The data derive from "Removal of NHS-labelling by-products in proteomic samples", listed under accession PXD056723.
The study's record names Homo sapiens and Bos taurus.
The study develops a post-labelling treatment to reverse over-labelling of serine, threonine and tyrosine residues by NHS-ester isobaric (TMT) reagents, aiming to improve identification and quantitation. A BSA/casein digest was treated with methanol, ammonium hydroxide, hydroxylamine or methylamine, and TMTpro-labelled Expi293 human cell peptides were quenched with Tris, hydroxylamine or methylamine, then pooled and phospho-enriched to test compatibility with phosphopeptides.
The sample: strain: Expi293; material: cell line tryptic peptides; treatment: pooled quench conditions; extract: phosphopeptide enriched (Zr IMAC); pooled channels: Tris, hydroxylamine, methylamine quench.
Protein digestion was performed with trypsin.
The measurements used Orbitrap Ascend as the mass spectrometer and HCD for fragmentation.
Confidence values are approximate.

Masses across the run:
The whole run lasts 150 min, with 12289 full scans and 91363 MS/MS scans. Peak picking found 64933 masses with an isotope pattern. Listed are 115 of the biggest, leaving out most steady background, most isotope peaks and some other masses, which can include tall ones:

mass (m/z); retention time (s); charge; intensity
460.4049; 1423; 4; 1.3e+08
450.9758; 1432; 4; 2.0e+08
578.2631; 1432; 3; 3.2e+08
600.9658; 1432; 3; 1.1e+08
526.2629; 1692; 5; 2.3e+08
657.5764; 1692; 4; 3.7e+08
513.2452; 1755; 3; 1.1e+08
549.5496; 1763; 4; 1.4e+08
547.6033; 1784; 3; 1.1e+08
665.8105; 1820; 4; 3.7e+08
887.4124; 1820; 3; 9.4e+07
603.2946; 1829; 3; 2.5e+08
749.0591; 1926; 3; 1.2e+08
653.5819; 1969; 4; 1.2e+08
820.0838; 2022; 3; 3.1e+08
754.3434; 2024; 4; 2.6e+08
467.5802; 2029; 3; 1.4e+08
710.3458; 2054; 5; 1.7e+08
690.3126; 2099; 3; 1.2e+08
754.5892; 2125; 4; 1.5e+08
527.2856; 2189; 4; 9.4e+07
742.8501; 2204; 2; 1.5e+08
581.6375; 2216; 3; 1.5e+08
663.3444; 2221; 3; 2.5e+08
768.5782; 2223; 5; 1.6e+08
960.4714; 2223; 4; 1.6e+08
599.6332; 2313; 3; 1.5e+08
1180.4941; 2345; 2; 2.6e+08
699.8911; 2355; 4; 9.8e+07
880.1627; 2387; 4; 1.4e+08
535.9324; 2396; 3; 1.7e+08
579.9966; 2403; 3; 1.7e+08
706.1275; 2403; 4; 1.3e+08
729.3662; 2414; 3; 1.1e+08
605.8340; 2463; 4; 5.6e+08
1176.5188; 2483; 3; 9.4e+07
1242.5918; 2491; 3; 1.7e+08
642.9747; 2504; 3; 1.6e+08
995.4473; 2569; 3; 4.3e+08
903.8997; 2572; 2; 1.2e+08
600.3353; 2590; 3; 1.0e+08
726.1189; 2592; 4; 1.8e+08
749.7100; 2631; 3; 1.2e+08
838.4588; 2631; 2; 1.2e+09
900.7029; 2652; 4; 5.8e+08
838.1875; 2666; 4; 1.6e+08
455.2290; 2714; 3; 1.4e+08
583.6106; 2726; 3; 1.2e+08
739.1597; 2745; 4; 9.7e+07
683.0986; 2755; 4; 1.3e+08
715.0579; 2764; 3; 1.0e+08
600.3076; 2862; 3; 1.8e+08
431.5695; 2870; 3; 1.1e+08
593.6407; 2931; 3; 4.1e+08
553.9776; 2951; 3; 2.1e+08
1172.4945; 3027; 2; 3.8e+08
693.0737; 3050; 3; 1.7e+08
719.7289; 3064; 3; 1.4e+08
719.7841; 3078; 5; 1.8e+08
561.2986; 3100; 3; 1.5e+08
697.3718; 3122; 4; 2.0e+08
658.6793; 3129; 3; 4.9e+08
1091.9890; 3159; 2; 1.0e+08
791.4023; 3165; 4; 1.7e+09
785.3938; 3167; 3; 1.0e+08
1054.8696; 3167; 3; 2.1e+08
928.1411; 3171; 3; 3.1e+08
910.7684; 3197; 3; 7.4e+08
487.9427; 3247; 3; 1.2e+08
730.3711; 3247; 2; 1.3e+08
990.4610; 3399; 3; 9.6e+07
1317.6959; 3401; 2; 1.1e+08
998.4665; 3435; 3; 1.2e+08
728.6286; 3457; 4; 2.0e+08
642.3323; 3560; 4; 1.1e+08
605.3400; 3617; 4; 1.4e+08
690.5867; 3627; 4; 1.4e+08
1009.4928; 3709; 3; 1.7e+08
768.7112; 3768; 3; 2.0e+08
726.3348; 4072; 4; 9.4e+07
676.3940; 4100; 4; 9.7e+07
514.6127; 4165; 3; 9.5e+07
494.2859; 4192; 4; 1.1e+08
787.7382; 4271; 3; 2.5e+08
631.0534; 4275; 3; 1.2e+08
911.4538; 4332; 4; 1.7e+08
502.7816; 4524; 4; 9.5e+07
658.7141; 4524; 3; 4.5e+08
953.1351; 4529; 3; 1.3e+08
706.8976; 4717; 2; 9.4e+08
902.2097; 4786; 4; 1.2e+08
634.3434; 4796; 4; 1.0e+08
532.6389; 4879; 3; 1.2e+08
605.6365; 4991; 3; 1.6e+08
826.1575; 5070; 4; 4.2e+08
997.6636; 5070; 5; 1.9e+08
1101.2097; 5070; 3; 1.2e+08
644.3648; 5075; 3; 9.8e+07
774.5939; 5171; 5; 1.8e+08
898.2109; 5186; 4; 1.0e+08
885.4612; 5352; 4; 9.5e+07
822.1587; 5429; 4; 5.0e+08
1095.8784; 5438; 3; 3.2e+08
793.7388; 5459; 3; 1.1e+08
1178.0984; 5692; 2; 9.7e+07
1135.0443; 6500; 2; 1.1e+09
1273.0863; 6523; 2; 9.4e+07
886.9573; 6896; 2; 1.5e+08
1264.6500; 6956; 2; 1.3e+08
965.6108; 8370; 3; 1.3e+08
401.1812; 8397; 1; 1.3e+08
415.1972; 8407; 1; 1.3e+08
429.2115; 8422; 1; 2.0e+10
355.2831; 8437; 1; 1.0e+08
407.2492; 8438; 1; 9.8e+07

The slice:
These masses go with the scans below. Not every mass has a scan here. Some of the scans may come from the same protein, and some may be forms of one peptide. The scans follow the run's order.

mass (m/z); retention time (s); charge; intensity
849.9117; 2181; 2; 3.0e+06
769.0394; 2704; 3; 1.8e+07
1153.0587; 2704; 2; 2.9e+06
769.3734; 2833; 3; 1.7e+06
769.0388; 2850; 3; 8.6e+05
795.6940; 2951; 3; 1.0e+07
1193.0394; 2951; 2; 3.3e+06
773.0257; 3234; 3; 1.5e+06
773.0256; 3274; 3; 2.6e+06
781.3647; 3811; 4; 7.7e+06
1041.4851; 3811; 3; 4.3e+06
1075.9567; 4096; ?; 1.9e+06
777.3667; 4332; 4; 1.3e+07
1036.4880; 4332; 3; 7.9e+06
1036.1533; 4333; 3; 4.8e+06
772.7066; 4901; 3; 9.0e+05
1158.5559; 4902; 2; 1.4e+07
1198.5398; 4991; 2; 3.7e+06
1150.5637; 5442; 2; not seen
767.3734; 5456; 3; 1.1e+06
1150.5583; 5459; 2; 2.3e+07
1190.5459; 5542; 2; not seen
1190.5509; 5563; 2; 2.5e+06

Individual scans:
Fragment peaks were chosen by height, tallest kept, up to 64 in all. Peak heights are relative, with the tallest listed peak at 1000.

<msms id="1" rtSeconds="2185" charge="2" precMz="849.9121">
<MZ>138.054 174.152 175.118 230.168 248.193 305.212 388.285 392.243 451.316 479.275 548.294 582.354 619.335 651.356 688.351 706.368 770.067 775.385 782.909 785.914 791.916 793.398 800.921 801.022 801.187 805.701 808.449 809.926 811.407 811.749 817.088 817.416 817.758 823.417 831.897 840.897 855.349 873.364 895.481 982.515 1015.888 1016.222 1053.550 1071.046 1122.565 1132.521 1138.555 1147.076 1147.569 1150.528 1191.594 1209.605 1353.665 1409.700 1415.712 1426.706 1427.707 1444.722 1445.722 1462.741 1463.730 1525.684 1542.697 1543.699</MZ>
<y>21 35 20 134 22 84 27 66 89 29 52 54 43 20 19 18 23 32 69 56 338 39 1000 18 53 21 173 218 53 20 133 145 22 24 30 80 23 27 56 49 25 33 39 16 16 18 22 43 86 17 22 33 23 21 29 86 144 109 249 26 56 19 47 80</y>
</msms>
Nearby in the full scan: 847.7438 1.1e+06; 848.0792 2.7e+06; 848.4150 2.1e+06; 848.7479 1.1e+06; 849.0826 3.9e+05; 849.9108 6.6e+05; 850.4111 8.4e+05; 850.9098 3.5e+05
Sequence: (+304.21)-SSS(+79.97)ASSPEMK(+304.21) (very high)
From: Serine/arginine repetitive matrix protein 2 (SRRM2, Q9UQ35)
Labelled peaks: 305.21 intact tag; 392.24 b1; 451.32 y1; 479.28 b2; 548.29 b3-H3PO4; 582.35 y2; 619.34 b4-H3PO4; 706.37 b5-H3PO4; 793.40 b6-H3PO4; 800.92 precursor-H3PO4++; 808.45 y4; 840.90 precursor-H2O++; 873.36 b6-H2O; 895.48 y5; 982.52 y6; 1053.55 y7; 1122.57 y8-H3PO4; 1150.53 b9-H3PO4; 1209.61 y9-H3PO4

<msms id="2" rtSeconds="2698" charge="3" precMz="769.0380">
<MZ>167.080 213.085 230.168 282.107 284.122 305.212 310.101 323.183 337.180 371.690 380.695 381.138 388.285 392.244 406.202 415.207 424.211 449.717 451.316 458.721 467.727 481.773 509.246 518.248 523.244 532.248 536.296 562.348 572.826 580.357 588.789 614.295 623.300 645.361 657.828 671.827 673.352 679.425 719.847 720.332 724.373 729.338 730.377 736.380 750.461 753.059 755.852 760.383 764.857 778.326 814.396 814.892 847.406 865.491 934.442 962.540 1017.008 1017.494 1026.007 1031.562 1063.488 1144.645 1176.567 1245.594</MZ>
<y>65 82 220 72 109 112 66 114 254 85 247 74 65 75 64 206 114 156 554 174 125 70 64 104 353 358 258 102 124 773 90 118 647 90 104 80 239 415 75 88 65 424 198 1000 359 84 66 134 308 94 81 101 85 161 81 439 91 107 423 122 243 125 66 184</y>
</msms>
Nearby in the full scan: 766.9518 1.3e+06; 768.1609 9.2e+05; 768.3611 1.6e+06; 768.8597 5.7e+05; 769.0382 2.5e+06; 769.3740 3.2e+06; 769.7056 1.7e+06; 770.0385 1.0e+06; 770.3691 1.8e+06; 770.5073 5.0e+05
Sequence: (+304.21)-SSGHSSSELS(+79.97)PDAVEK(+304.21) (very high)
From: Serine/arginine repetitive matrix protein 2 (SRRM2, Q9UQ35)
Labelled peaks: 213.09 int PD; 284.12 int PDA; 305.21 intact tag; 337.18 b4++; 371.69 b5-H2O++; 380.70 b5++; 392.24 b1; 415.21 b6-H2O++; 424.21 b6++; 451.32 y1; 458.72 b7-H2O++; 467.73 b7++; 481.77 y6++; 523.24 b8-H2O++; 532.25 b8++; 536.30 b3; 562.35 y2-H2O; 572.83 y8-H3PO4++; 580.36 y2; 588.79 b9++; 623.30 b10-H3PO4++; 645.36 a4; 671.83 b11-H3PO4++; 673.35 b4; 679.43 y3; 724.37 y11-H3PO4++; 729.34 b12-H3PO4++; 736.38 precursor-H3PO4+++; 750.46 y4; 760.38 b5; 764.86 b13-H3PO4++; 778.33 b12++; 814.40 b14-H3PO4++; 814.89 b14-H3PO4++ isotope; 865.49 y5; 934.44 b7; 962.54 y6; 1031.56 y7-H3PO4; 1063.49 b8; 1144.65 y8-H3PO4; 1176.57 b9; 1245.59 b10-H3PO4

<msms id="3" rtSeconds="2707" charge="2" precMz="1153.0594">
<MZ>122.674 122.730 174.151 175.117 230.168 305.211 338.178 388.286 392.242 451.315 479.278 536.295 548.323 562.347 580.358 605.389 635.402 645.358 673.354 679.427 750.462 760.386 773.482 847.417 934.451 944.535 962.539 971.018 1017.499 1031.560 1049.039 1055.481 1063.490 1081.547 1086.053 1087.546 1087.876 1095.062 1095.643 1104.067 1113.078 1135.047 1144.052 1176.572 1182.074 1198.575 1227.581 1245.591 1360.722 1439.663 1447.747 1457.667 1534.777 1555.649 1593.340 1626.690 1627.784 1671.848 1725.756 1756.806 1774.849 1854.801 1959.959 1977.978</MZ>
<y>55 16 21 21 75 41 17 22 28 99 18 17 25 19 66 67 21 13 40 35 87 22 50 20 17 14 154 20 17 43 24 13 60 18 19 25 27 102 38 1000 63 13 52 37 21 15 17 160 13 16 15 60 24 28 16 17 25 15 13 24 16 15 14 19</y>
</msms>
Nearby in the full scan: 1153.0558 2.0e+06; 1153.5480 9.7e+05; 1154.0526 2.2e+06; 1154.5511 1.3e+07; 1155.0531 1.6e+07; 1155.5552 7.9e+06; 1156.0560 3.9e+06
The same neutral mass as scan 2, at another charge and at about the same time. The peaks in common include scan 2's b7, b8, b9, y1, y2, y3, y4 and y6.
Sequence: (+304.21)-SSGHSSSELS(+79.97)PDAVEK(+304.21) (very high)
From: Serine/arginine repetitive matrix protein 2 (SRRM2, Q9UQ35)
Labelled peaks: 305.21 intact tag; 392.24 b1; 451.32 y1; 479.28 b2; 536.30 b3; 562.35 y2-H2O; 580.36 y2; 645.36 a4; 673.35 b4; 679.43 y3; 750.46 y4; 760.39 b5; 847.42 b6; 934.45 b7; 944.54 y6-H2O; 962.54 y6; 1031.56 y7-H3PO4; 1063.49 b8; 1104.07 precursor-H3PO4++; 1144.05 precursor-H2O++; 1176.57 b9; 1245.59 b10-H3PO4; 1360.72 y10-H3PO4; 1447.75 y11-H3PO4; 1457.67 b12-H3PO4; 1534.78 y12-H3PO4; 1555.65 b12; 1626.69 b13; 1627.78 b14-H3PO4; 1671.85 y13-H3PO4; 1725.76 b14; 1756.81 b15-H3PO4; 1854.80 b15

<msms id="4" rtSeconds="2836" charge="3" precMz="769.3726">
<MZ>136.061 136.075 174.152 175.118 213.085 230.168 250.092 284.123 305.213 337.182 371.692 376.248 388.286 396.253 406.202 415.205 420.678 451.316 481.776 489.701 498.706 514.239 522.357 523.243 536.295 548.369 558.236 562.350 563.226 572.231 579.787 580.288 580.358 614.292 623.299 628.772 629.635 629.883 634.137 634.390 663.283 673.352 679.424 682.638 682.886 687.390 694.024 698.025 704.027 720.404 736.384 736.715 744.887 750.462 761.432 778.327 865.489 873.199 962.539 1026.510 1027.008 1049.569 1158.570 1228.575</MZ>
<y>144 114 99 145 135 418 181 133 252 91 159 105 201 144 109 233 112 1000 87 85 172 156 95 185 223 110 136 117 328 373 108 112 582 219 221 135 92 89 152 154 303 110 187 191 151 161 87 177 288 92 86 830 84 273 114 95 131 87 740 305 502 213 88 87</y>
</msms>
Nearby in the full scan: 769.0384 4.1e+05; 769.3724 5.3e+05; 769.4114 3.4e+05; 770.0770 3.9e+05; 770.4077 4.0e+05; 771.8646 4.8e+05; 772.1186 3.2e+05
Sequence: (+304.21)-SSGHS(+79.97)SSELSPDAVEK(+304.21) via the M+1 peak (very high)
From: Serine/arginine repetitive matrix protein 2 (SRRM2, Q9UQ35)
Labelled peaks: 213.09 int PD; 284.12 int PDA; 305.21 intact tag; 337.18 b4++; 371.69 b5-H3PO4++; 415.21 b6-H3PO4++; 420.68 b5++; 451.32 y1; 481.78 y6++; 498.71 b7-H2O++; 523.24 b8-H3PO4++; 536.30 b3; 562.35 y2-H2O; 563.23 b8-H2O++; 572.23 b8++; 579.79 b9-H3PO4++; 580.29 b9-H3PO4++ isotope; 580.36 y2; 623.30 b10-H3PO4++; 628.77 b9++; 663.28 b10-H2O++; 673.35 b4; 679.42 y3; 736.38 precursor-H3PO4+++; 736.72 precursor-H3PO4+++ isotope; 750.46 y4; 778.33 b12++; 865.49 y5; 962.54 y6; 1049.57 y7; 1158.57 b9-H3PO4

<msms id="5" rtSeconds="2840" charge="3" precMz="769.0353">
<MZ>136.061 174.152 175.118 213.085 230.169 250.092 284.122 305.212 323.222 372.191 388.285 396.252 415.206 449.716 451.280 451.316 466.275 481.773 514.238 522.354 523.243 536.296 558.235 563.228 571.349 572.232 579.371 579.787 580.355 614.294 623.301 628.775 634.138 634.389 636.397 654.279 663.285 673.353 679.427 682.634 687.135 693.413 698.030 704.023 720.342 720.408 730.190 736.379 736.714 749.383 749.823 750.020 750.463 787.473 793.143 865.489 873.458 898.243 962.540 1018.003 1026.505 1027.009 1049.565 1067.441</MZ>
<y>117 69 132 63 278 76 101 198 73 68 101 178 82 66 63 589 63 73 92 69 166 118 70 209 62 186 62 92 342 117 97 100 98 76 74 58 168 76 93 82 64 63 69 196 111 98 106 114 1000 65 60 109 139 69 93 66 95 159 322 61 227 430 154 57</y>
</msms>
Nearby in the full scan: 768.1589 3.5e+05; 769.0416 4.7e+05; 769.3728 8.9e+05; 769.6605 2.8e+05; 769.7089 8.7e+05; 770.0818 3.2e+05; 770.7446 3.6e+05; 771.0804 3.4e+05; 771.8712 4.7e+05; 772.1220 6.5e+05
Same precursor as scan 2, but 2 min later. A modification may sit on another residue here, which would move the fragments between the two sites. The peaks in common include scan 2's b4, y1, y2, y3, y4, y5, y6 and y6++.
Sequence: (+304.21)-SSGHS(+79.97)SSELSPDAVEK(+304.21) (low); else (+304.21)-SSGHSS(+79.97)SELSPDAVEK(+304.21) (very low)
The peaks do not settle the modification site.
From: Serine/arginine repetitive matrix protein 2 (SRRM2, Q9UQ35)
Labelled peaks, taking the likeliest candidate: 284.12 int PDA; 305.21 intact tag; 415.21 b6-H3PO4++; 451.28 a2; 451.32 y1; 481.77 y6++; 523.24 b8-H3PO4++; 536.30 b3; 563.23 b8-H2O++; 572.23 b8++; 579.79 b9-H3PO4++; 580.36 y2; 623.30 b10-H3PO4++; 628.78 b9++; 663.29 b10-H2O++; 673.35 b4; 679.43 y3; 736.38 precursor-H3PO4+++; 750.46 y4; 865.49 y5; 962.54 y6; 1049.57 y7

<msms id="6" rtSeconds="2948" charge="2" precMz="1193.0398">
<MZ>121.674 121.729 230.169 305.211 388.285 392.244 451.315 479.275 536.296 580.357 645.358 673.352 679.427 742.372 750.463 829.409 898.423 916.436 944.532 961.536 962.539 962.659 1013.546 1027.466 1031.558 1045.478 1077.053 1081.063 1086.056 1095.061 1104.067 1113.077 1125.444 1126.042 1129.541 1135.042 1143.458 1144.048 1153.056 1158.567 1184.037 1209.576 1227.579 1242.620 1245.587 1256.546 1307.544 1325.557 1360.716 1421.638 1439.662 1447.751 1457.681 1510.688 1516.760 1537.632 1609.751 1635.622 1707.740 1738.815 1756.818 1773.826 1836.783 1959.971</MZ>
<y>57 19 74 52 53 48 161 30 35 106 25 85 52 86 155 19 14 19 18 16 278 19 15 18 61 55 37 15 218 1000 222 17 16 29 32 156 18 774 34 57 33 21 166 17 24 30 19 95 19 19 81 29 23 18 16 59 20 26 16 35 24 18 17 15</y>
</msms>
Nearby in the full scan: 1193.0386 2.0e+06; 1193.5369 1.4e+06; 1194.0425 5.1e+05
Against scan 3, the neutral mass is about 79.96 Da heavier. Shared peaks include that scan's b2, b3, b4, y1, y2, y3, y4 and y6. Shifted by that mass: that scan's b8 to 1143.46, b9 to 1256.55, b12 to 1635.62.
Sequence: (+304.21)-SSGHS(+79.97)SSELS(+79.97)PDAVEK(+304.21) (high)
From: Serine/arginine repetitive matrix protein 2 (SRRM2, Q9UQ35)
Labelled peaks: 305.21 intact tag; 392.24 b1; 451.32 y1; 479.28 b2; 536.30 b3; 580.36 y2; 645.36 a4; 673.35 b4; 679.43 y3; 742.37 b5-H3PO4; 750.46 y4; 829.41 b6-H3PO4; 916.44 b7-H3PO4; 944.53 y6-H2O; 962.54 y6; 1031.56 y7-H3PO4; 1045.48 b8-H3PO4; 1125.44 b8-H2O; 1129.54 y7; 1143.46 b8; 1144.05 precursor-H3PO4++; 1158.57 b9-H3PO4; 1184.04 precursor-H2O++; 1242.62 y8; 1256.55 b9; 1325.56 b10-H3PO4; 1360.72 y10-H3PO4; 1447.75 y11-H3PO4; 1537.63 b12-H3PO4; 1635.62 b12; 1707.74 b14-H3PO4; 1836.78 b15-H3PO4

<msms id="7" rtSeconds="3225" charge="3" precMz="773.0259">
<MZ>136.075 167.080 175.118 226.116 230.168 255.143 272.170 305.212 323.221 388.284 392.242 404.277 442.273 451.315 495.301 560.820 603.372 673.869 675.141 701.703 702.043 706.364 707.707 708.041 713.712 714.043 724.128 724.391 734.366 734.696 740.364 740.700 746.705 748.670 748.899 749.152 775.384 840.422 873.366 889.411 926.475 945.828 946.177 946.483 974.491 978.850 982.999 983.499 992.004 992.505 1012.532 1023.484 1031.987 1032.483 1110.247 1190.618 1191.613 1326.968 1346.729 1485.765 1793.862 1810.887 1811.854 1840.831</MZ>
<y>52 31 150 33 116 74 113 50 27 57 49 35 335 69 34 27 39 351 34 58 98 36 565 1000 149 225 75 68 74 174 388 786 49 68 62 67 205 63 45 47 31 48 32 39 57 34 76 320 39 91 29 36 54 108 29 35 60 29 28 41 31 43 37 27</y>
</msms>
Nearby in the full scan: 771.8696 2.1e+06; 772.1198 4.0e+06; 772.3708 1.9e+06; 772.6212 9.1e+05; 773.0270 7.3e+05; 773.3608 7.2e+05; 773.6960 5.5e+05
Sequence: (+304.21)-SS(+79.97)SASS(+79.97)PEMK(+304.21)DGLPR (low); else (+304.21)-SSS(+79.97)ASS(+79.97)PEMK(+304.21)DGLPR (very low); else (+304.21)-SSSAS(+79.97)S(+79.97)PEMK(+304.21)DGLPR (very low)
The peaks do not settle the modification site.
From: Serine/arginine repetitive matrix protein 2 (SRRM2, Q9UQ35)
Labelled peaks, taking the likeliest candidate: 175.12 y1; 255.14 y2-NH3; 272.17 y2; 305.21 intact tag; 392.24 b1; 442.27 y4; 495.30 y6++; 560.82 y7++; 673.87 y9++; 706.36 b5-H3PO4; 740.36 precursor-H3PO4+++; 740.70 precursor-H3PO4+++ isotope; 873.37 b6-H3PO4; 889.41 b11-H3PO4++; 1346.73 y9

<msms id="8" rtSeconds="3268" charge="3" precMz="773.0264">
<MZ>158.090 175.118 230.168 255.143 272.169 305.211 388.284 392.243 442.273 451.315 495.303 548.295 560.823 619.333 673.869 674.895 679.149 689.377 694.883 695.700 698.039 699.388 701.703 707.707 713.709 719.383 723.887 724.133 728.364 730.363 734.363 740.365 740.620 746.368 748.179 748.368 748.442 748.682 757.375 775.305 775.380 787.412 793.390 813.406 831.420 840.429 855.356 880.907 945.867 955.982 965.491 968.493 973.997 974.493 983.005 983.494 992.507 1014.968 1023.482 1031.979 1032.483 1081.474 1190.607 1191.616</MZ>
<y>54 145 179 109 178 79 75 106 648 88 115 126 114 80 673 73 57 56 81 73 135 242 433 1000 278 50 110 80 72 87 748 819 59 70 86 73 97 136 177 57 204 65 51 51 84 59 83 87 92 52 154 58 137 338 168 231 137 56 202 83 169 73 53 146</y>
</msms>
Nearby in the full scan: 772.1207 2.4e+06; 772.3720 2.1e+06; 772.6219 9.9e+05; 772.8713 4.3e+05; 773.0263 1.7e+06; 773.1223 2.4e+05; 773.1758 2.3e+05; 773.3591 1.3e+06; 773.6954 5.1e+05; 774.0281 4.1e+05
Sequence: (+304.21)-SSS(+79.97)ASS(+79.97)PEMK(+304.21)DGLPR (low); else (+304.21)-SS(+79.97)SASS(+79.97)PEMK(+304.21)DGLPR (very low); else (+304.21)-SSS(+79.97)AS(+79.97)SPEMK(+304.21)DGLPR (very low)
The peaks do not settle the modification site.
From: Serine/arginine repetitive matrix protein 2 (SRRM2, Q9UQ35)
Labelled peaks, taking the likeliest candidate: 158.09 y1-NH3; 175.12 y1; 255.14 y2-NH3; 272.17 y2; 305.21 intact tag; 392.24 b1; 442.27 y4; 495.30 y6++; 548.30 b3-H3PO4; 560.82 y7++; 619.33 b4-H3PO4; 673.87 y9++; 740.37 precursor-H3PO4+++; 748.37 y10-H2O++; 757.38 y10++; 787.41 y12-H3PO4++

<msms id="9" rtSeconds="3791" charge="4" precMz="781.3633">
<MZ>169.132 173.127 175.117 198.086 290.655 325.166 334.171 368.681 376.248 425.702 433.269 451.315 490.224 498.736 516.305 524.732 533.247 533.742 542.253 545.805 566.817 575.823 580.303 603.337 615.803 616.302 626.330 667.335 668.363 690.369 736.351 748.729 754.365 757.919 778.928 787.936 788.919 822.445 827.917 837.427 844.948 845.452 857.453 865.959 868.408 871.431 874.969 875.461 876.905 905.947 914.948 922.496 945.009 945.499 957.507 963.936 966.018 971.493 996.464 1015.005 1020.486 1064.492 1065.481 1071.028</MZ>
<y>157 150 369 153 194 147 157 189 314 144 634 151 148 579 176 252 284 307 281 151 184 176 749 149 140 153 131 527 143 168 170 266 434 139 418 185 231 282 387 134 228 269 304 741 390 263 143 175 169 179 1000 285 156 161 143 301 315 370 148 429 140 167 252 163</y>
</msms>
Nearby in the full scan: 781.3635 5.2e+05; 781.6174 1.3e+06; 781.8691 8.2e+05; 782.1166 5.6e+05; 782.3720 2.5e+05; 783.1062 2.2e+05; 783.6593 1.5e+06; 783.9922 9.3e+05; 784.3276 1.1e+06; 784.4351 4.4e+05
Sequence: (+304.21)-AGM(+15.99)SSNQSISSPVLDAVPRT(+79.97)PS(+79.97)RER (high)
From: Serine/arginine repetitive matrix protein 2 (SRRM2, Q9UQ35)
Labelled peaks: 175.12 y1; 376.25 b1; 433.27 b2; 516.31 b3-CH4SO; 580.30 b3; 603.34 b4-CH4SO; 615.80 y10-H3PO4++; 616.30 y10-H3PO4++ isotope; 626.33 y5-H3PO4; 667.34 b4; 690.37 b5-CH4SO; 736.35 b5-H2O; 754.37 b5; 827.92 y14-H3PO4++; 868.41 b6; 871.43 y15-H3PO4++; 876.91 y14++; 914.95 y16-H3PO4++; 963.94 y16++; 971.49 y17-H3PO4++; 996.46 b7; 1015.01 y18-H3PO4++; 1020.49 y17++; 1065.48 b8-H2O

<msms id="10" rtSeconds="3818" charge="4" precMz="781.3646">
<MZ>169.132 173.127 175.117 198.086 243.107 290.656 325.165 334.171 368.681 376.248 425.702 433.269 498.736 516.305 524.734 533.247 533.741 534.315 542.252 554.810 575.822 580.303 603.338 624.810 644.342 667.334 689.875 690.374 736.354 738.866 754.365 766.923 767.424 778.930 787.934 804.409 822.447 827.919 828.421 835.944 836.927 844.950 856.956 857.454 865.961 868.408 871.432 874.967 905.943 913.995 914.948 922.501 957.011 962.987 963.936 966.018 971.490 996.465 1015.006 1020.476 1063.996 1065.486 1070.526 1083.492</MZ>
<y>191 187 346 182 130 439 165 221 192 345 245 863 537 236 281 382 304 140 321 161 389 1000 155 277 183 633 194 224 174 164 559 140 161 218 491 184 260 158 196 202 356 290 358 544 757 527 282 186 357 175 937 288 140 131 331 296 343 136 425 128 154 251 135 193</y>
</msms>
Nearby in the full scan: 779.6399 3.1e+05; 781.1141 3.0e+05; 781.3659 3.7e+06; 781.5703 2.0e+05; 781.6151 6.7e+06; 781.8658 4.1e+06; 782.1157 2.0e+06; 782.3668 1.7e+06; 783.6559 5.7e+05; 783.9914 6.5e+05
Same precursor as scan 9 and at about the same time. A modification may sit on another residue here, which would move the fragments between the two sites. Shared peaks include scan 9's b3, b4, b5, b6, b7, y1, y16++ and y17++.
Sequence: (+304.21)-AGM(+15.99)SSNQSISS(+79.97)PVLDAVPRT(+79.97)PSRER (high); else (+304.21)-AGM(+15.99)SSNQSISS(+79.97)PVLDAVPRTPS(+79.97)RER (very low)
The peaks do not settle the modification site.
From: Serine/arginine repetitive matrix protein 2 (SRRM2, Q9UQ35)
Labelled peaks, taking the likeliest candidate: 175.12 y1; 243.11 int NQ; 376.25 b1; 433.27 b2; 516.31 b3-CH4SO; 575.82 y10-H3PO4++; 580.30 b3; 603.34 b4-CH4SO; 624.81 y10++; 644.34 y5; 667.33 b4; 689.88 y12-H3PO4++; 690.37 y12-H3PO4++ isotope; 736.35 b5-H2O; 738.87 y12++; 754.37 b5; 787.93 y14-H3PO4++; 804.41 b6-CH4SO; 827.92 y14-H2O++; 828.42 y14-H2O++ isotope; 836.93 y14++; 868.41 b6; 871.43 y15-H3PO4++; 914.95 y16-H3PO4++; 963.94 y16++; 971.49 y17-H3PO4++; 996.47 b7; 1015.01 y18-H3PO4++; 1020.48 y17++; 1064.00 y18++; 1065.49 b8-H2O; 1083.49 b8

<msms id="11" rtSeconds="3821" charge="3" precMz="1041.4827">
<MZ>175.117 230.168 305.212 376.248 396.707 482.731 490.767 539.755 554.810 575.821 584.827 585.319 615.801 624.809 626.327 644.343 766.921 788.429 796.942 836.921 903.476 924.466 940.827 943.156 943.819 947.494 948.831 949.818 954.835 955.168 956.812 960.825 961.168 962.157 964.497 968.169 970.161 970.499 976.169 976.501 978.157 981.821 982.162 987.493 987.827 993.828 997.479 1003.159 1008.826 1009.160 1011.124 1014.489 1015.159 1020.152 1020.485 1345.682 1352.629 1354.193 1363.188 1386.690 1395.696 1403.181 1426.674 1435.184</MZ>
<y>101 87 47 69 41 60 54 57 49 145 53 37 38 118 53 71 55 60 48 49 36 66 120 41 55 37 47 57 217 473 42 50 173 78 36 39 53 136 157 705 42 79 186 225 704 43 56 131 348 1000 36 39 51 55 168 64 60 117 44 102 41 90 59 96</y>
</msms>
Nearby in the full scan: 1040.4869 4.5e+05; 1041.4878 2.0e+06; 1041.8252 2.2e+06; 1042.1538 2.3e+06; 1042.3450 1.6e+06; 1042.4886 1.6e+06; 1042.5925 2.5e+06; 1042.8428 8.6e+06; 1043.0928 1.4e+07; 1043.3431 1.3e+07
Sequence: (+304.21)-AGM(+15.99)S(+79.97)SNQSISSPVLDAVPRT(+79.97)PSRER (very low); else (+304.21)-AGM(+15.99)SSNQSISS(+79.97)PVLDAVPRT(+79.97)PSRER (very low); else (+304.21)-AGM(+15.99)SS(+79.97)NQSISSPVLDAVPRT(+79.97)PSRER (very low); else (+304.21)-AGM(+15.99)SSNQS(+79.97)ISSPVLDAVPRT(+79.97)PSRER (very low)
The peaks do not settle the modification site.
From: Serine/arginine repetitive matrix protein 2 (SRRM2, Q9UQ35), if the peptide is right
Labelled peaks, taking the likeliest candidate: 175.12 y1; 305.21 intact tag; 376.25 b1; 490.77 y8-H3PO4++; 539.76 y8++; 575.82 y10-H3PO4++; 615.80 y10-H2O++; 624.81 y10++; 626.33 y5-H2O; 644.34 y5; 836.92 y14++; 1008.83 precursor-H3PO4+++; 1009.16 precursor-H3PO4+++ isotope; 1020.15 precursor-CH4SO+++; 1020.49 precursor-CH4SO+++ isotope; 1352.63 b11-H3PO4

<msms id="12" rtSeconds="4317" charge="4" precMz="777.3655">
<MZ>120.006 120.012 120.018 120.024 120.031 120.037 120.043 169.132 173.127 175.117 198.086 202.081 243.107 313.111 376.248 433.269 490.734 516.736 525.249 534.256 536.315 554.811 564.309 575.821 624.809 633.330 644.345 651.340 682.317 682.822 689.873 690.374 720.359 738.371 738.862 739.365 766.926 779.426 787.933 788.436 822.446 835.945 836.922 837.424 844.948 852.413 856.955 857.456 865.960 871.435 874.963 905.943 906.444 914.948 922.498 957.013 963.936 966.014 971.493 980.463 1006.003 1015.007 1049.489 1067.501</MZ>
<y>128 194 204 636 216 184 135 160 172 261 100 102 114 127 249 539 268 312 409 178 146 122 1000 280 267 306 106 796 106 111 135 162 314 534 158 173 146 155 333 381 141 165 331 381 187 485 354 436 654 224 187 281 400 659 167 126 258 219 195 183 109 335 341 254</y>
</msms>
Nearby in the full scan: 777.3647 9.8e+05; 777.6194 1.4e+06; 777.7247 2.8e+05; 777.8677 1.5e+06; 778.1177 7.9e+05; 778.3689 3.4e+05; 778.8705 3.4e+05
Relative to scan 9, the neutral mass is about 15.99 Da lighter. Shared peaks include that scan's b1, b2, y1 and y16++. Shifted by that mass: that scan's b3 to 564.31, b4 to 651.34, b5 to 738.37, b6 to 852.41, b7 to 980.46.
Sequence: (+304.21)-AGMSSNQSISS(+79.97)PVLDAVPRT(+79.97)PSRER (moderate); else (+304.21)-AGMSSNQSISS(+79.97)PVLDAVPRTPS(+79.97)RER (very low)
The peaks do not settle the modification site.
From: Serine/arginine repetitive matrix protein 2 (SRRM2, Q9UQ35)
Labelled peaks, taking the likeliest candidate: 175.12 y1; 202.08 int SN; 243.11 int NQ; 376.25 b1; 433.27 b2; 536.32 a3; 564.31 b3; 575.82 y10-H3PO4++; 624.81 y10++; 633.33 b4-H2O; 644.35 y5; 651.34 b4; 682.32 y11++; 682.82 y11++ isotope; 689.87 y12-H3PO4++; 690.37 y12-H3PO4++ isotope; 720.36 b5-H2O; 738.37 b5; 738.86 y12++; 739.37 y12++ isotope; 787.93 y14-H3PO4++; 788.44 y14-H3PO4++ isotope; 836.92 y14++; 837.42 y14++ isotope; 852.41 b6; 871.44 y15-H3PO4++; 914.95 y16-H3PO4++; 963.94 y16++; 971.49 y17-H3PO4++; 980.46 b7; 1015.01 y18-H3PO4++; 1049.49 b8-H2O; 1067.50 b8

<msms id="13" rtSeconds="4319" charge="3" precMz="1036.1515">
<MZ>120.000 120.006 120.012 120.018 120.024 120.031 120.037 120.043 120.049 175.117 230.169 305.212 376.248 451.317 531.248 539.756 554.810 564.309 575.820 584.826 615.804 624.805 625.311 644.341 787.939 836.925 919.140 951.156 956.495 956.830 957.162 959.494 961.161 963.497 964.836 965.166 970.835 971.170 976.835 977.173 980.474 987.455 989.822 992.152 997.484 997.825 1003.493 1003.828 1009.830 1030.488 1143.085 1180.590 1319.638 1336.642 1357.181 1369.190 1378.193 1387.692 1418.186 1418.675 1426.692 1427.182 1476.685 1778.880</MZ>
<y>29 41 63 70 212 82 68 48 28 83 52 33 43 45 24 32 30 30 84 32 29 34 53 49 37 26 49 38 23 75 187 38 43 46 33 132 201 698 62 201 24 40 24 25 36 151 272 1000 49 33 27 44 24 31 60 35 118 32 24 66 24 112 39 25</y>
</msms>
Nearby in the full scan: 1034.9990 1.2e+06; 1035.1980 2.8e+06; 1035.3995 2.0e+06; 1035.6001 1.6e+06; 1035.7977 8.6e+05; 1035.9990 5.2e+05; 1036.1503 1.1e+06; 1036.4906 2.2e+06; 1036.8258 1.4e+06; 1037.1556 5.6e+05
Against scan 9, this peptide measures about 15.99 Da lighter. Recurring here: scan 9's b1 and y1. Moved by the same mass: that scan's b3 to 564.31, b7 to 980.47.
Sequence: (+304.21)-AGMSSNQSISS(+79.97)PVLDAVPRT(+79.97)PSRER (moderate); else (+304.21)-AGMSSNQSIS(+79.97)SPVLDAVPRT(+79.97)PSRER (very low); else (+304.21)-AGMSSNQSISS(+79.97)PVLDAVPRTPS(+79.97)RER (very low)
The peaks do not settle the modification site.
From: Serine/arginine repetitive matrix protein 2 (SRRM2, Q9UQ35)
Labelled peaks, taking the likeliest candidate: 175.12 y1; 305.21 intact tag; 376.25 b1; 531.25 y8-NH3++; 539.76 y8++; 564.31 b3; 575.82 y10-H3PO4++; 615.80 y10-H2O++; 624.81 y10++; 644.34 y5; 787.94 y14-H3PO4++; 836.93 y14++; 980.47 b7; 1003.49 precursor-H3PO4+++; 1180.59 b9; 1336.64 b11-H3PO4

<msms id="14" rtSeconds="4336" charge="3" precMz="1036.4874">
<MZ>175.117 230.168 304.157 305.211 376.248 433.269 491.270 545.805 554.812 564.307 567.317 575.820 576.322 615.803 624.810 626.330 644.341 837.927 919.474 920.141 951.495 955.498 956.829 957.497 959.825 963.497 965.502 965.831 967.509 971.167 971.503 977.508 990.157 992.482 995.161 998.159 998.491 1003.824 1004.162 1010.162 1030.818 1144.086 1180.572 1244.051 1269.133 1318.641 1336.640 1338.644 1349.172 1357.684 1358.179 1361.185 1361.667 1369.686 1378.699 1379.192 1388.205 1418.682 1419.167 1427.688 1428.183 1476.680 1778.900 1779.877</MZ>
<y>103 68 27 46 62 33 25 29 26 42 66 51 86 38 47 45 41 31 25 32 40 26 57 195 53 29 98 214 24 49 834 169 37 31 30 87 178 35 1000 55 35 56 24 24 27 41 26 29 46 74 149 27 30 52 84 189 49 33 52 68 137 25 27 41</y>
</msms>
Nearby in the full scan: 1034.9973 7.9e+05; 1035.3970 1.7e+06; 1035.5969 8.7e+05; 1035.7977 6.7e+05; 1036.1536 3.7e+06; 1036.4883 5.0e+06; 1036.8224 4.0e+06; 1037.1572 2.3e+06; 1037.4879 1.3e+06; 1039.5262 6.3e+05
Sequence: (+304.21)-AGMSSNQSISS(+79.97)PVLDAVPRT(+79.97)PSRER via the M+1 peak (low); else (+304.21)-AGMS(+79.97)SNQSISSPVLDAVPRT(+79.97)PSRER via the M+1 peak (very low); else (+304.21)-AGMSSNQSIS(+79.97)SPVLDAVPRT(+79.97)PSRER via the M+1 peak (very low); else (+304.21)-AGMSS(+79.97)NQSISSPVLDAVPRT(+79.97)PSRER via the M+1 peak (very low)
The peaks do not settle the modification site.
From: Serine/arginine repetitive matrix protein 2 (SRRM2, Q9UQ35), if the peptide is right
Labelled peaks, taking the likeliest candidate: 175.12 y1; 304.16 y2; 305.21 intact tag; 376.25 b1; 433.27 b2; 564.31 b3; 575.82 y10-H3PO4++; 576.32 y10-H3PO4++ isotope; 615.80 y10-H2O++; 624.81 y10++; 626.33 y5-H2O; 644.34 y5; 1180.57 b9; 1336.64 b11-H3PO4

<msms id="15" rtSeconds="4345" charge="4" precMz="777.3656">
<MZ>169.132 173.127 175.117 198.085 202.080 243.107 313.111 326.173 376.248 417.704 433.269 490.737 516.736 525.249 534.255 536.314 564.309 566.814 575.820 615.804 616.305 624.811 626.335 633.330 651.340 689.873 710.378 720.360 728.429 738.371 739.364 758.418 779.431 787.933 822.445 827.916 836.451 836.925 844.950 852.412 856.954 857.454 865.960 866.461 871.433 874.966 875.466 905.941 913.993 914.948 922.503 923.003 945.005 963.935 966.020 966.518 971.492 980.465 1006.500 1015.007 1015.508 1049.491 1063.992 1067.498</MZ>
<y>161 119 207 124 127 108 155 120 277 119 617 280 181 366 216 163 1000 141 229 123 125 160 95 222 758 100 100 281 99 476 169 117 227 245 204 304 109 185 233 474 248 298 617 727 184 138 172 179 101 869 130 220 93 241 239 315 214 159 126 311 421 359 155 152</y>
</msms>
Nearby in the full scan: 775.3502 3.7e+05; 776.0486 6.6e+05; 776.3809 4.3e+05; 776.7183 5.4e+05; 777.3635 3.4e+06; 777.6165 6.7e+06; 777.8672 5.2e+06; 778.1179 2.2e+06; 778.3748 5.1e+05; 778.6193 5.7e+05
Relative to scan 9, the neutral mass is about 15.99 Da lighter. Shared peaks include scan 9's b1, b2, y1 and y16++. Moved by the same mass: that scan's b3 to 564.31, b4 to 651.34, b5 to 738.37, b6 to 852.41, b7 to 980.47.
Sequence: (+304.21)-AGMSSNQSISS(+79.97)PVLDAVPRTPS(+79.97)RER (high); else (+304.21)-AGMSSNQSISS(+79.97)PVLDAVPRT(+79.97)PSRER (very low)
The peaks do not settle the modification site.
From: Serine/arginine repetitive matrix protein 2 (SRRM2, Q9UQ35)
Labelled peaks, taking the likeliest candidate: 175.12 y1; 202.08 int SN; 243.11 int NQ; 376.25 b1; 433.27 b2; 536.31 a3; 564.31 b3; 575.82 y10-H3PO4++; 615.80 y10-H2O++; 616.31 y10-H2O++ isotope; 624.81 y10++; 626.34 y5-H3PO4; 633.33 b4-H2O; 651.34 b4; 689.87 y12-H3PO4++; 710.38 a5; 720.36 b5-H2O; 738.37 b5; 787.93 y14-H3PO4++; 827.92 y14-H2O++; 836.93 y14++; 852.41 b6; 871.43 y15-H3PO4++; 914.95 y16-H3PO4++; 963.94 y16++; 971.49 y17-H3PO4++; 980.47 b7; 1015.01 y18-H3PO4++; 1015.51 y18-H3PO4++ isotope; 1049.49 b8-H2O; 1063.99 y18++; 1067.50 b8

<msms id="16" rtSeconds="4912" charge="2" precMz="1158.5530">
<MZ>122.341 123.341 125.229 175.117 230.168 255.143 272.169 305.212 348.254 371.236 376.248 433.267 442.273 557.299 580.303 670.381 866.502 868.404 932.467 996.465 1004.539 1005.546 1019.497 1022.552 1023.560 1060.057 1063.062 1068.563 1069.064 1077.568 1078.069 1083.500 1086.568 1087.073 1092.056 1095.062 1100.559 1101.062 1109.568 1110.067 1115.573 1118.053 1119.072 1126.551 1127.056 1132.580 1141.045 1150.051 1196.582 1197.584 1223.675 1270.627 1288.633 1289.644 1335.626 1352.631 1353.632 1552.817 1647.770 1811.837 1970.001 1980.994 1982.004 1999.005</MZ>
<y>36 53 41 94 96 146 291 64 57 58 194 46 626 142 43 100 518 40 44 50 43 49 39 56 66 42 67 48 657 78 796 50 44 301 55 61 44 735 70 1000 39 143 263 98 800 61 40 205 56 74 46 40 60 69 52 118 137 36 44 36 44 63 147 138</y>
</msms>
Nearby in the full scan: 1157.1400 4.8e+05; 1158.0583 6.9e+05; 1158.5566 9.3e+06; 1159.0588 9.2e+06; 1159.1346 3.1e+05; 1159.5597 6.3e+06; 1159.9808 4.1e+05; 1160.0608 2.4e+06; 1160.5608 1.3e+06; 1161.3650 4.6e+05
Relative to scan 9, the neutral mass is about 806.33 Da lighter. The peaks in common include scan 9's b1, b2, b3, b6, b7 and y1.
Sequence: (+304.21)-AGM(+15.99)SSNQSISS(+79.97)PVLDAVPR (high); else (+304.21)-AGM(+15.99)SSNQSIS(+79.97)SPVLDAVPR (very low)
The peaks do not settle the modification site.
From: Serine/arginine repetitive matrix protein 2 (SRRM2, Q9UQ35)
Labelled peaks, taking the likeliest candidate: 175.12 y1; 255.14 y2-NH3; 272.17 y2; 305.21 intact tag; 348.25 a1; 371.24 y3; 376.25 b1; 433.27 b2; 442.27 y4; 557.30 y5; 580.30 b3; 670.38 y6; 866.50 y8; 868.40 b6; 932.47 b7-CH4SO; 996.47 b7; 1019.50 b8-CH4SO; 1022.55 y10-H3PO4; 1023.56 y10-H3PO4 isotope; 1083.50 b8; 1109.57 precursor-H3PO4++; 1126.55 precursor-CH4SO++; 1132.58 b9-CH4SO; 1150.05 precursor-NH3++; 1196.58 b9; 1197.58 b9 isotope; 1352.63 b11-H3PO4; 1353.63 b11-H3PO4 isotope

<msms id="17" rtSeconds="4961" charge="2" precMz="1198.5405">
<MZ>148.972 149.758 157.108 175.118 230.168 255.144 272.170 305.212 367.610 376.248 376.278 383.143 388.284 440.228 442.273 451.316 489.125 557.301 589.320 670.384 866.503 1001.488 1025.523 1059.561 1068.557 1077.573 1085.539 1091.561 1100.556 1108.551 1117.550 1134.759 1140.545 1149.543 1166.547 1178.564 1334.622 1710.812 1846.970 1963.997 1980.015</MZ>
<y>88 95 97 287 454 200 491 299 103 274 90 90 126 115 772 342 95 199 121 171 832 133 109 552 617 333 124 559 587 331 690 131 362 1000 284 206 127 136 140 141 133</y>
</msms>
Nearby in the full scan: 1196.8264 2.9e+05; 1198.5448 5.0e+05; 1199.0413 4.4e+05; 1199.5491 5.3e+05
Sequence: (+304.21)-AGM(+15.99)S(+79.97)SNQSISS(+79.97)PVLDAVPR (low); else (+304.21)-AGM(+15.99)SS(+79.97)NQSISS(+79.97)PVLDAVPR (very low); else (+304.21)-AGM(+15.99)S(+79.97)SNQSIS(+79.97)SPVLDAVPR (very low)
The peaks do not settle the modification site.
From: Serine/arginine repetitive matrix protein 2 (SRRM2, Q9UQ35), if the peptide is right
Labelled peaks, taking the likeliest candidate: 157.11 y1-H2O; 175.12 y1; 255.14 y2-NH3; 272.17 y2; 305.21 intact tag; 376.25 b1; 442.27 y4; 557.30 y5; 670.38 y6; 866.50 y8; 1149.54 precursor-H3PO4++; 1166.55 precursor-CH4SO++; 1178.56 b9-H3PO4

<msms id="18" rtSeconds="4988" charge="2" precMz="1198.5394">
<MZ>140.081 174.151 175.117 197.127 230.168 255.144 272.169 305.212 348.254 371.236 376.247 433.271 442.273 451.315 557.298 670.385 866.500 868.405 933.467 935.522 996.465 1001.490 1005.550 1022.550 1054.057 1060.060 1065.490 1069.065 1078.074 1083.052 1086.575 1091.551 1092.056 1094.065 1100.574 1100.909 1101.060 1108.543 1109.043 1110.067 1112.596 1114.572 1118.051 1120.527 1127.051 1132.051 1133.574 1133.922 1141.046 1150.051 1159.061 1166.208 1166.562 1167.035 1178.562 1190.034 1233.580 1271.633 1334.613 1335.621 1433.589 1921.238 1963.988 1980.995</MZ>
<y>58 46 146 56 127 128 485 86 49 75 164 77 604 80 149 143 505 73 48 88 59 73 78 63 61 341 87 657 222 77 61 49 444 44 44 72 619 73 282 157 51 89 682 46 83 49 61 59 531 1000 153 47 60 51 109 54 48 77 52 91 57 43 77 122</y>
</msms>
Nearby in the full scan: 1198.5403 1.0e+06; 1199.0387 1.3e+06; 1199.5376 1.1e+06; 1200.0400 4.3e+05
Relative to scan 16, this peptide measures about 79.97 Da heavier. Shared peaks include that scan's b7, y1, y2, y3, y4, y5, y6 and y8.
Sequence: (+304.21)-AGM(+15.99)SSNQS(+79.97)ISS(+79.97)PVLDAVPR (high)
From: Serine/arginine repetitive matrix protein 2 (SRRM2, Q9UQ35)
Labelled peaks: 175.12 y1; 255.14 y2-NH3; 272.17 y2; 305.21 intact tag; 348.25 a1; 371.24 y3; 376.25 b1; 433.27 b2; 442.27 y4; 557.30 y5; 670.39 y6; 866.50 y8; 868.41 b6; 935.52 y9-H3PO4; 996.47 b7; 1022.55 y10-H3PO4; 1065.49 b8-H3PO4; 1120.53 y10; 1178.56 b9-H3PO4

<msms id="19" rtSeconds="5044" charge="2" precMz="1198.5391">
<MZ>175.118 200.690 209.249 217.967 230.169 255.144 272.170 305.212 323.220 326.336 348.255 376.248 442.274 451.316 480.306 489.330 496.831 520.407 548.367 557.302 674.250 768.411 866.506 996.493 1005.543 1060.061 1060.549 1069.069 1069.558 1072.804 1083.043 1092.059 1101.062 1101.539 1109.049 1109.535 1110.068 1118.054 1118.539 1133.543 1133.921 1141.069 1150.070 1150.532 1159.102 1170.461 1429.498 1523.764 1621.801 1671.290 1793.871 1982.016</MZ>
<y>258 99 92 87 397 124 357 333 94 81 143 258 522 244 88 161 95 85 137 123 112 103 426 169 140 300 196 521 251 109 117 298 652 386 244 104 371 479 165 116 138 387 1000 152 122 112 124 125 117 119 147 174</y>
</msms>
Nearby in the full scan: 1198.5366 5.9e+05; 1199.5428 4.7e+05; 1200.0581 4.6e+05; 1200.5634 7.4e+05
Sequence: (+304.21)-AGM(+15.99)S(+79.97)SNQSISS(+79.97)PVLDAVPR (very low); else (+304.21)-AGM(+15.99)SS(+79.97)NQSISS(+79.97)PVLDAVPR (very low); else (+304.21)-AGM(+15.99)S(+79.97)SNQSIS(+79.97)SPVLDAVPR (very low); else (+304.21)-AGM(+15.99)S(+79.97)SNQS(+79.97)ISSPVLDAVPR (very low)
The peaks do not settle the modification site.
From: Serine/arginine repetitive matrix protein 2 (SRRM2, Q9UQ35), if the peptide is right
Labelled peaks, taking the likeliest candidate: 175.12 y1; 255.14 y2-NH3; 272.17 y2; 305.21 intact tag; 348.26 a1; 376.25 b1; 442.27 y4; 557.30 y5; 866.51 y8

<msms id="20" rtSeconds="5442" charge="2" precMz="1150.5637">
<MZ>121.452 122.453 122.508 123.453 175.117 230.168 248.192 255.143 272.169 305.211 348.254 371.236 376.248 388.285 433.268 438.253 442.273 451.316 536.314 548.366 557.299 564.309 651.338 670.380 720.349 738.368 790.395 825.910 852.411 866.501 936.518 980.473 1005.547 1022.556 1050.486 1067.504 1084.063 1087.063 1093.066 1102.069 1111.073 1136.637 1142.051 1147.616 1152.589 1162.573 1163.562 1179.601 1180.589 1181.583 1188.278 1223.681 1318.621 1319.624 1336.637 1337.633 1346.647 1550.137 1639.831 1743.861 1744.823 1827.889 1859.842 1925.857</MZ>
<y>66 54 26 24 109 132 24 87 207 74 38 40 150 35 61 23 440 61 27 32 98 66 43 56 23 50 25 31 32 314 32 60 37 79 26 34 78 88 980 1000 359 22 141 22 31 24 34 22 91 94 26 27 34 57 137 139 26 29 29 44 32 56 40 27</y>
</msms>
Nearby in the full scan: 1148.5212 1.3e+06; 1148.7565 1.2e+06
Compared with scan 16, the neutral mass is about 15.98 Da lighter. Shared peaks include scan 16's b2, y1, y2, y3, y4, y5, y6 and y8. Moved by the same mass: that scan's b6 to 852.41, b7 to 980.47, b8 to 1067.50, b9 to 1180.59.
Sequence: (+304.21)-AGMSSNQSISS(+79.97)PVLDAVPR (high); else (+304.21)-AGMSSNQSIS(+79.97)SPVLDAVPR (very low)
The peaks do not settle the modification site.
From: Serine/arginine repetitive matrix protein 2 (SRRM2, Q9UQ35)
Labelled peaks, taking the likeliest candidate: 175.12 y1; 255.14 y2-NH3; 272.17 y2; 305.21 intact tag; 348.25 a1; 371.24 y3; 376.25 b1; 433.27 b2; 442.27 y4; 536.31 a3; 557.30 y5; 564.31 b3; 651.34 b4; 670.38 y6; 738.37 b5; 852.41 b6; 866.50 y8; 980.47 b7; 1022.56 y10-H3PO4; 1067.50 b8; 1142.05 precursor-NH3++; 1152.59 a9; 1162.57 b9-H2O; 1163.56 b9-NH3; 1180.59 b9; 1181.58 b9 isotope; 1336.64 b11-H3PO4; 1337.63 b11-H3PO4 isotope

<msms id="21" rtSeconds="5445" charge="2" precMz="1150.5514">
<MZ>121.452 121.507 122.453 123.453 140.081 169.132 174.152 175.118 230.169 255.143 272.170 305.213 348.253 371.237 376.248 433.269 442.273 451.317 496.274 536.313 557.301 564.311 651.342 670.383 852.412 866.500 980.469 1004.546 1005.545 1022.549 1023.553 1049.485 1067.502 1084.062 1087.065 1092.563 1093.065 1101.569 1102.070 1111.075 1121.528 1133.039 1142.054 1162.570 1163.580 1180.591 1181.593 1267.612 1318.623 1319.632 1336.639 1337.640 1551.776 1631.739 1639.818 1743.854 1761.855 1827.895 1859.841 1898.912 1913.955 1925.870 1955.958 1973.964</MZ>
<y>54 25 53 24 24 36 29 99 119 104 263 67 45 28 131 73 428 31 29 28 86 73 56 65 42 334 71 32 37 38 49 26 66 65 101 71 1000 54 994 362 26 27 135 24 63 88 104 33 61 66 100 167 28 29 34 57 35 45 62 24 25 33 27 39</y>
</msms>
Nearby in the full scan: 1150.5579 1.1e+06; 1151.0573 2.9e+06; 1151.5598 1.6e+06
The same precursor as scan 20 and at about the same time. The peaks in common include that scan's b9, y1, y2, y3, y4, y5, y6 and y8.
Sequence: (+304.21)-AGMSSNQSISS(+79.97)PVLDAVPR (very high)
From: Serine/arginine repetitive matrix protein 2 (SRRM2, Q9UQ35)
Labelled peaks: 175.12 y1; 255.14 y2-NH3; 272.17 y2; 305.21 intact tag; 348.25 a1; 371.24 y3; 376.25 b1; 433.27 b2; 442.27 y4; 496.27 int PVLDA; 536.31 a3; 557.30 y5; 564.31 b3; 651.34 b4; 670.38 y6; 852.41 b6; 866.50 y8; 980.47 b7; 1022.55 y10-H3PO4; 1023.55 y10-H3PO4 isotope; 1049.49 b8-H2O; 1067.50 b8; 1101.57 precursor-H3PO4++; 1142.05 precursor-NH3++; 1162.57 b9-H2O; 1180.59 b9; 1181.59 b9 isotope; 1267.61 b10; 1336.64 b11-H3PO4

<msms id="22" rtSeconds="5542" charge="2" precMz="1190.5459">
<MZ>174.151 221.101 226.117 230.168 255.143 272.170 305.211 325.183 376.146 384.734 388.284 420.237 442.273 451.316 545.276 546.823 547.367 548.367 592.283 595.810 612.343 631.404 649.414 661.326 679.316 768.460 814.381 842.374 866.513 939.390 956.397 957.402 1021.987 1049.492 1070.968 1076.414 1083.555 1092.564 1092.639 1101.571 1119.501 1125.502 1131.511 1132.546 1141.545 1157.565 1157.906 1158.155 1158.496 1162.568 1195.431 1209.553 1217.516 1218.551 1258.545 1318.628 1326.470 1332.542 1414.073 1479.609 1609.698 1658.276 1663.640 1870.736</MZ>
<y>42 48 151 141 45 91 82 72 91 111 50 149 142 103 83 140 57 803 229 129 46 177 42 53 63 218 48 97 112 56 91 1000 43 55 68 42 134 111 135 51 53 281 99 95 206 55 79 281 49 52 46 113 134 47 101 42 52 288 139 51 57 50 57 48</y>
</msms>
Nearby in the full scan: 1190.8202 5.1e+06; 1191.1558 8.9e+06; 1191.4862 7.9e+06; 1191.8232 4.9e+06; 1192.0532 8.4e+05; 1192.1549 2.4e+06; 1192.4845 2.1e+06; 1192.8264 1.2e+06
Sequence: (+304.21)-AGMSS(+79.97)NQSISS(+79.97)PVLDAVPR (very low); else (+304.21)-AGMS(+79.97)SNQSISS(+79.97)PVLDAVPR (very low); else (+304.21)-AGMSSNQS(+79.97)ISS(+79.97)PVLDAVPR (very low); else (+304.21)-AGMSS(+79.97)NQSIS(+79.97)SPVLDAVPR (very low)
The peaks do not settle the modification site.
From: Serine/arginine repetitive matrix protein 2 (SRRM2, Q9UQ35), if the peptide is right
Labelled peaks, taking the likeliest candidate: 255.14 y2-NH3; 272.17 y2; 442.27 y4; 866.51 y8; 1049.49 b8-H3PO4; 1141.55 precursor-H3PO4++; 1162.57 b9-H3PO4

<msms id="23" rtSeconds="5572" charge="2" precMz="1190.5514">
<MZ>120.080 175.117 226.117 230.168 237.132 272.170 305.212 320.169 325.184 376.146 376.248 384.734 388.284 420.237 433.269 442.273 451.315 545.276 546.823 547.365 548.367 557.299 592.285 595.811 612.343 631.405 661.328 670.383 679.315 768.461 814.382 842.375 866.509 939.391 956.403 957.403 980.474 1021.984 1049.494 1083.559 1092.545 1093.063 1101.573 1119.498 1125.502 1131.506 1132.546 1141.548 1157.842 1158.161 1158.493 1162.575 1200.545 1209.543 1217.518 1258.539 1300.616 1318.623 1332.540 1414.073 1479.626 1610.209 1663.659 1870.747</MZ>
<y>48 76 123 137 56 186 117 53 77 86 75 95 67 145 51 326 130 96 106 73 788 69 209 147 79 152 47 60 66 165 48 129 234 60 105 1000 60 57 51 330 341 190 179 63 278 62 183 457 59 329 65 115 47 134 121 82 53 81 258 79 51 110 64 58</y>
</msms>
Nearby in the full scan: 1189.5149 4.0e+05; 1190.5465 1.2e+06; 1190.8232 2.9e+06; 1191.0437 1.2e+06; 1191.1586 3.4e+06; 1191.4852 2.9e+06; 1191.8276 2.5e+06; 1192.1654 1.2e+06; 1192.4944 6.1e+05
Compared with scan 20, this peptide measures about 79.98 Da heavier. The peaks in common include that scan's b2, b7, y1, y2, y4, y5, y6 and y8.
Sequence: (+304.21)-AGMSSNQS(+79.97)ISS(+79.97)PVLDAVPR (low); else (+304.21)-AGMSSNQSIS(+79.97)S(+79.97)PVLDAVPR (very low); else (+304.21)-AGMSSNQS(+79.97)IS(+79.97)SPVLDAVPR (very low); else (+304.21)-AGMSS(+79.97)NQSISS(+79.97)PVLDAVPR (very low)
The peaks do not settle the modification site.
From: Serine/arginine repetitive matrix protein 2 (SRRM2, Q9UQ35)
Labelled peaks, taking the likeliest candidate: 175.12 y1; 272.17 y2; 305.21 intact tag; 376.25 b1; 433.27 b2; 442.27 y4; 557.30 y5; 670.38 y6; 866.51 y8; 980.47 b7; 1049.49 b8-H3PO4; 1141.55 precursor-H3PO4++; 1162.58 b9-H3PO4

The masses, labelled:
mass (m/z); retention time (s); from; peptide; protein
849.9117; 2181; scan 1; (+304.21)-SSS(+79.97)ASSPEMK(+304.21); SRRM2
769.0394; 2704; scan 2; (+304.21)-SSGHSSSELS(+79.97)PDAVEK(+304.21); SRRM2
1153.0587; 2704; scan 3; (+304.21)-SSGHSSSELS(+79.97)PDAVEK(+304.21); SRRM2
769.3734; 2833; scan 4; (+304.21)-SSGHS(+79.97)SSELSPDAVEK(+304.21) via the M+1 peak; SRRM2
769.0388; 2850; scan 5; (+304.21)-SSGHS(+79.97)SSELSPDAVEK(+304.21) (site uncertain); SRRM2
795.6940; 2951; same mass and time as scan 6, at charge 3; (+304.21)-SSGHS(+79.97)SSELS(+79.97)PDAVEK(+304.21); SRRM2
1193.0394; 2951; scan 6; (+304.21)-SSGHS(+79.97)SSELS(+79.97)PDAVEK(+304.21); SRRM2
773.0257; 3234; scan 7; (+304.21)-SS(+79.97)SASS(+79.97)PEMK(+304.21)DGLPR (site uncertain); SRRM2
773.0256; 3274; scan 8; (+304.21)-SSS(+79.97)ASS(+79.97)PEMK(+304.21)DGLPR (site uncertain); SRRM2
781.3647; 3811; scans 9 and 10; (+304.21)-AGM(+15.99)SSNQSISSPVLDAVPRT(+79.97)PS(+79.97)RER; SRRM2
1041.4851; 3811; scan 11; (+304.21)-AGM(+15.99)S(+79.97)SNQSISSPVLDAVPRT(+79.97)PSRER (only a guess); SRRM2, if the peptide is right
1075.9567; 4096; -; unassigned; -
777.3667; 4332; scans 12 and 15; (+304.21)-AGMSSNQSISS(+79.97)PVLDAVPRTPS(+79.97)RER (site uncertain); SRRM2
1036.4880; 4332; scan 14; (+304.21)-AGMSSNQSISS(+79.97)PVLDAVPRT(+79.97)PSRER via the M+1 peak (only a guess); SRRM2, if the peptide is right
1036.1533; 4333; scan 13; (+304.21)-AGMSSNQSISS(+79.97)PVLDAVPRT(+79.97)PSRER (site uncertain); SRRM2
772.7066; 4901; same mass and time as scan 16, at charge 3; (+304.21)-AGM(+15.99)SSNQSISS(+79.97)PVLDAVPR (site uncertain); SRRM2
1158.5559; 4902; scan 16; (+304.21)-AGM(+15.99)SSNQSISS(+79.97)PVLDAVPR (site uncertain); SRRM2
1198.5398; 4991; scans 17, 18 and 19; (+304.21)-AGM(+15.99)SSNQS(+79.97)ISS(+79.97)PVLDAVPR; SRRM2
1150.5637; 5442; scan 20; (+304.21)-AGMSSNQSISS(+79.97)PVLDAVPR (site uncertain); SRRM2
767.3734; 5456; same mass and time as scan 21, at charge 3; (+304.21)-AGMSSNQSISS(+79.97)PVLDAVPR; SRRM2
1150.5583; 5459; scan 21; (+304.21)-AGMSSNQSISS(+79.97)PVLDAVPR; SRRM2
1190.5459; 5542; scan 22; (+304.21)-AGMSS(+79.97)NQSISS(+79.97)PVLDAVPR (only a guess); SRRM2, if the peptide is right
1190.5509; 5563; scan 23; (+304.21)-AGMSSNQS(+79.97)ISS(+79.97)PVLDAVPR (site uncertain); SRRM2

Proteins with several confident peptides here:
- Scans 1, 2, 3, 4, 5, 6, 7, 8, 9, 10, 12, 13, 15, 16, 18, 20, 21 and 23: 5 peptides of Serine/arginine repetitive matrix protein 2 (SRRM2, Q9UQ35). These scans cover residues 1378-1433 of its 2752 residues. Scans 11, 14, 17, 19 and 22 may belong here too.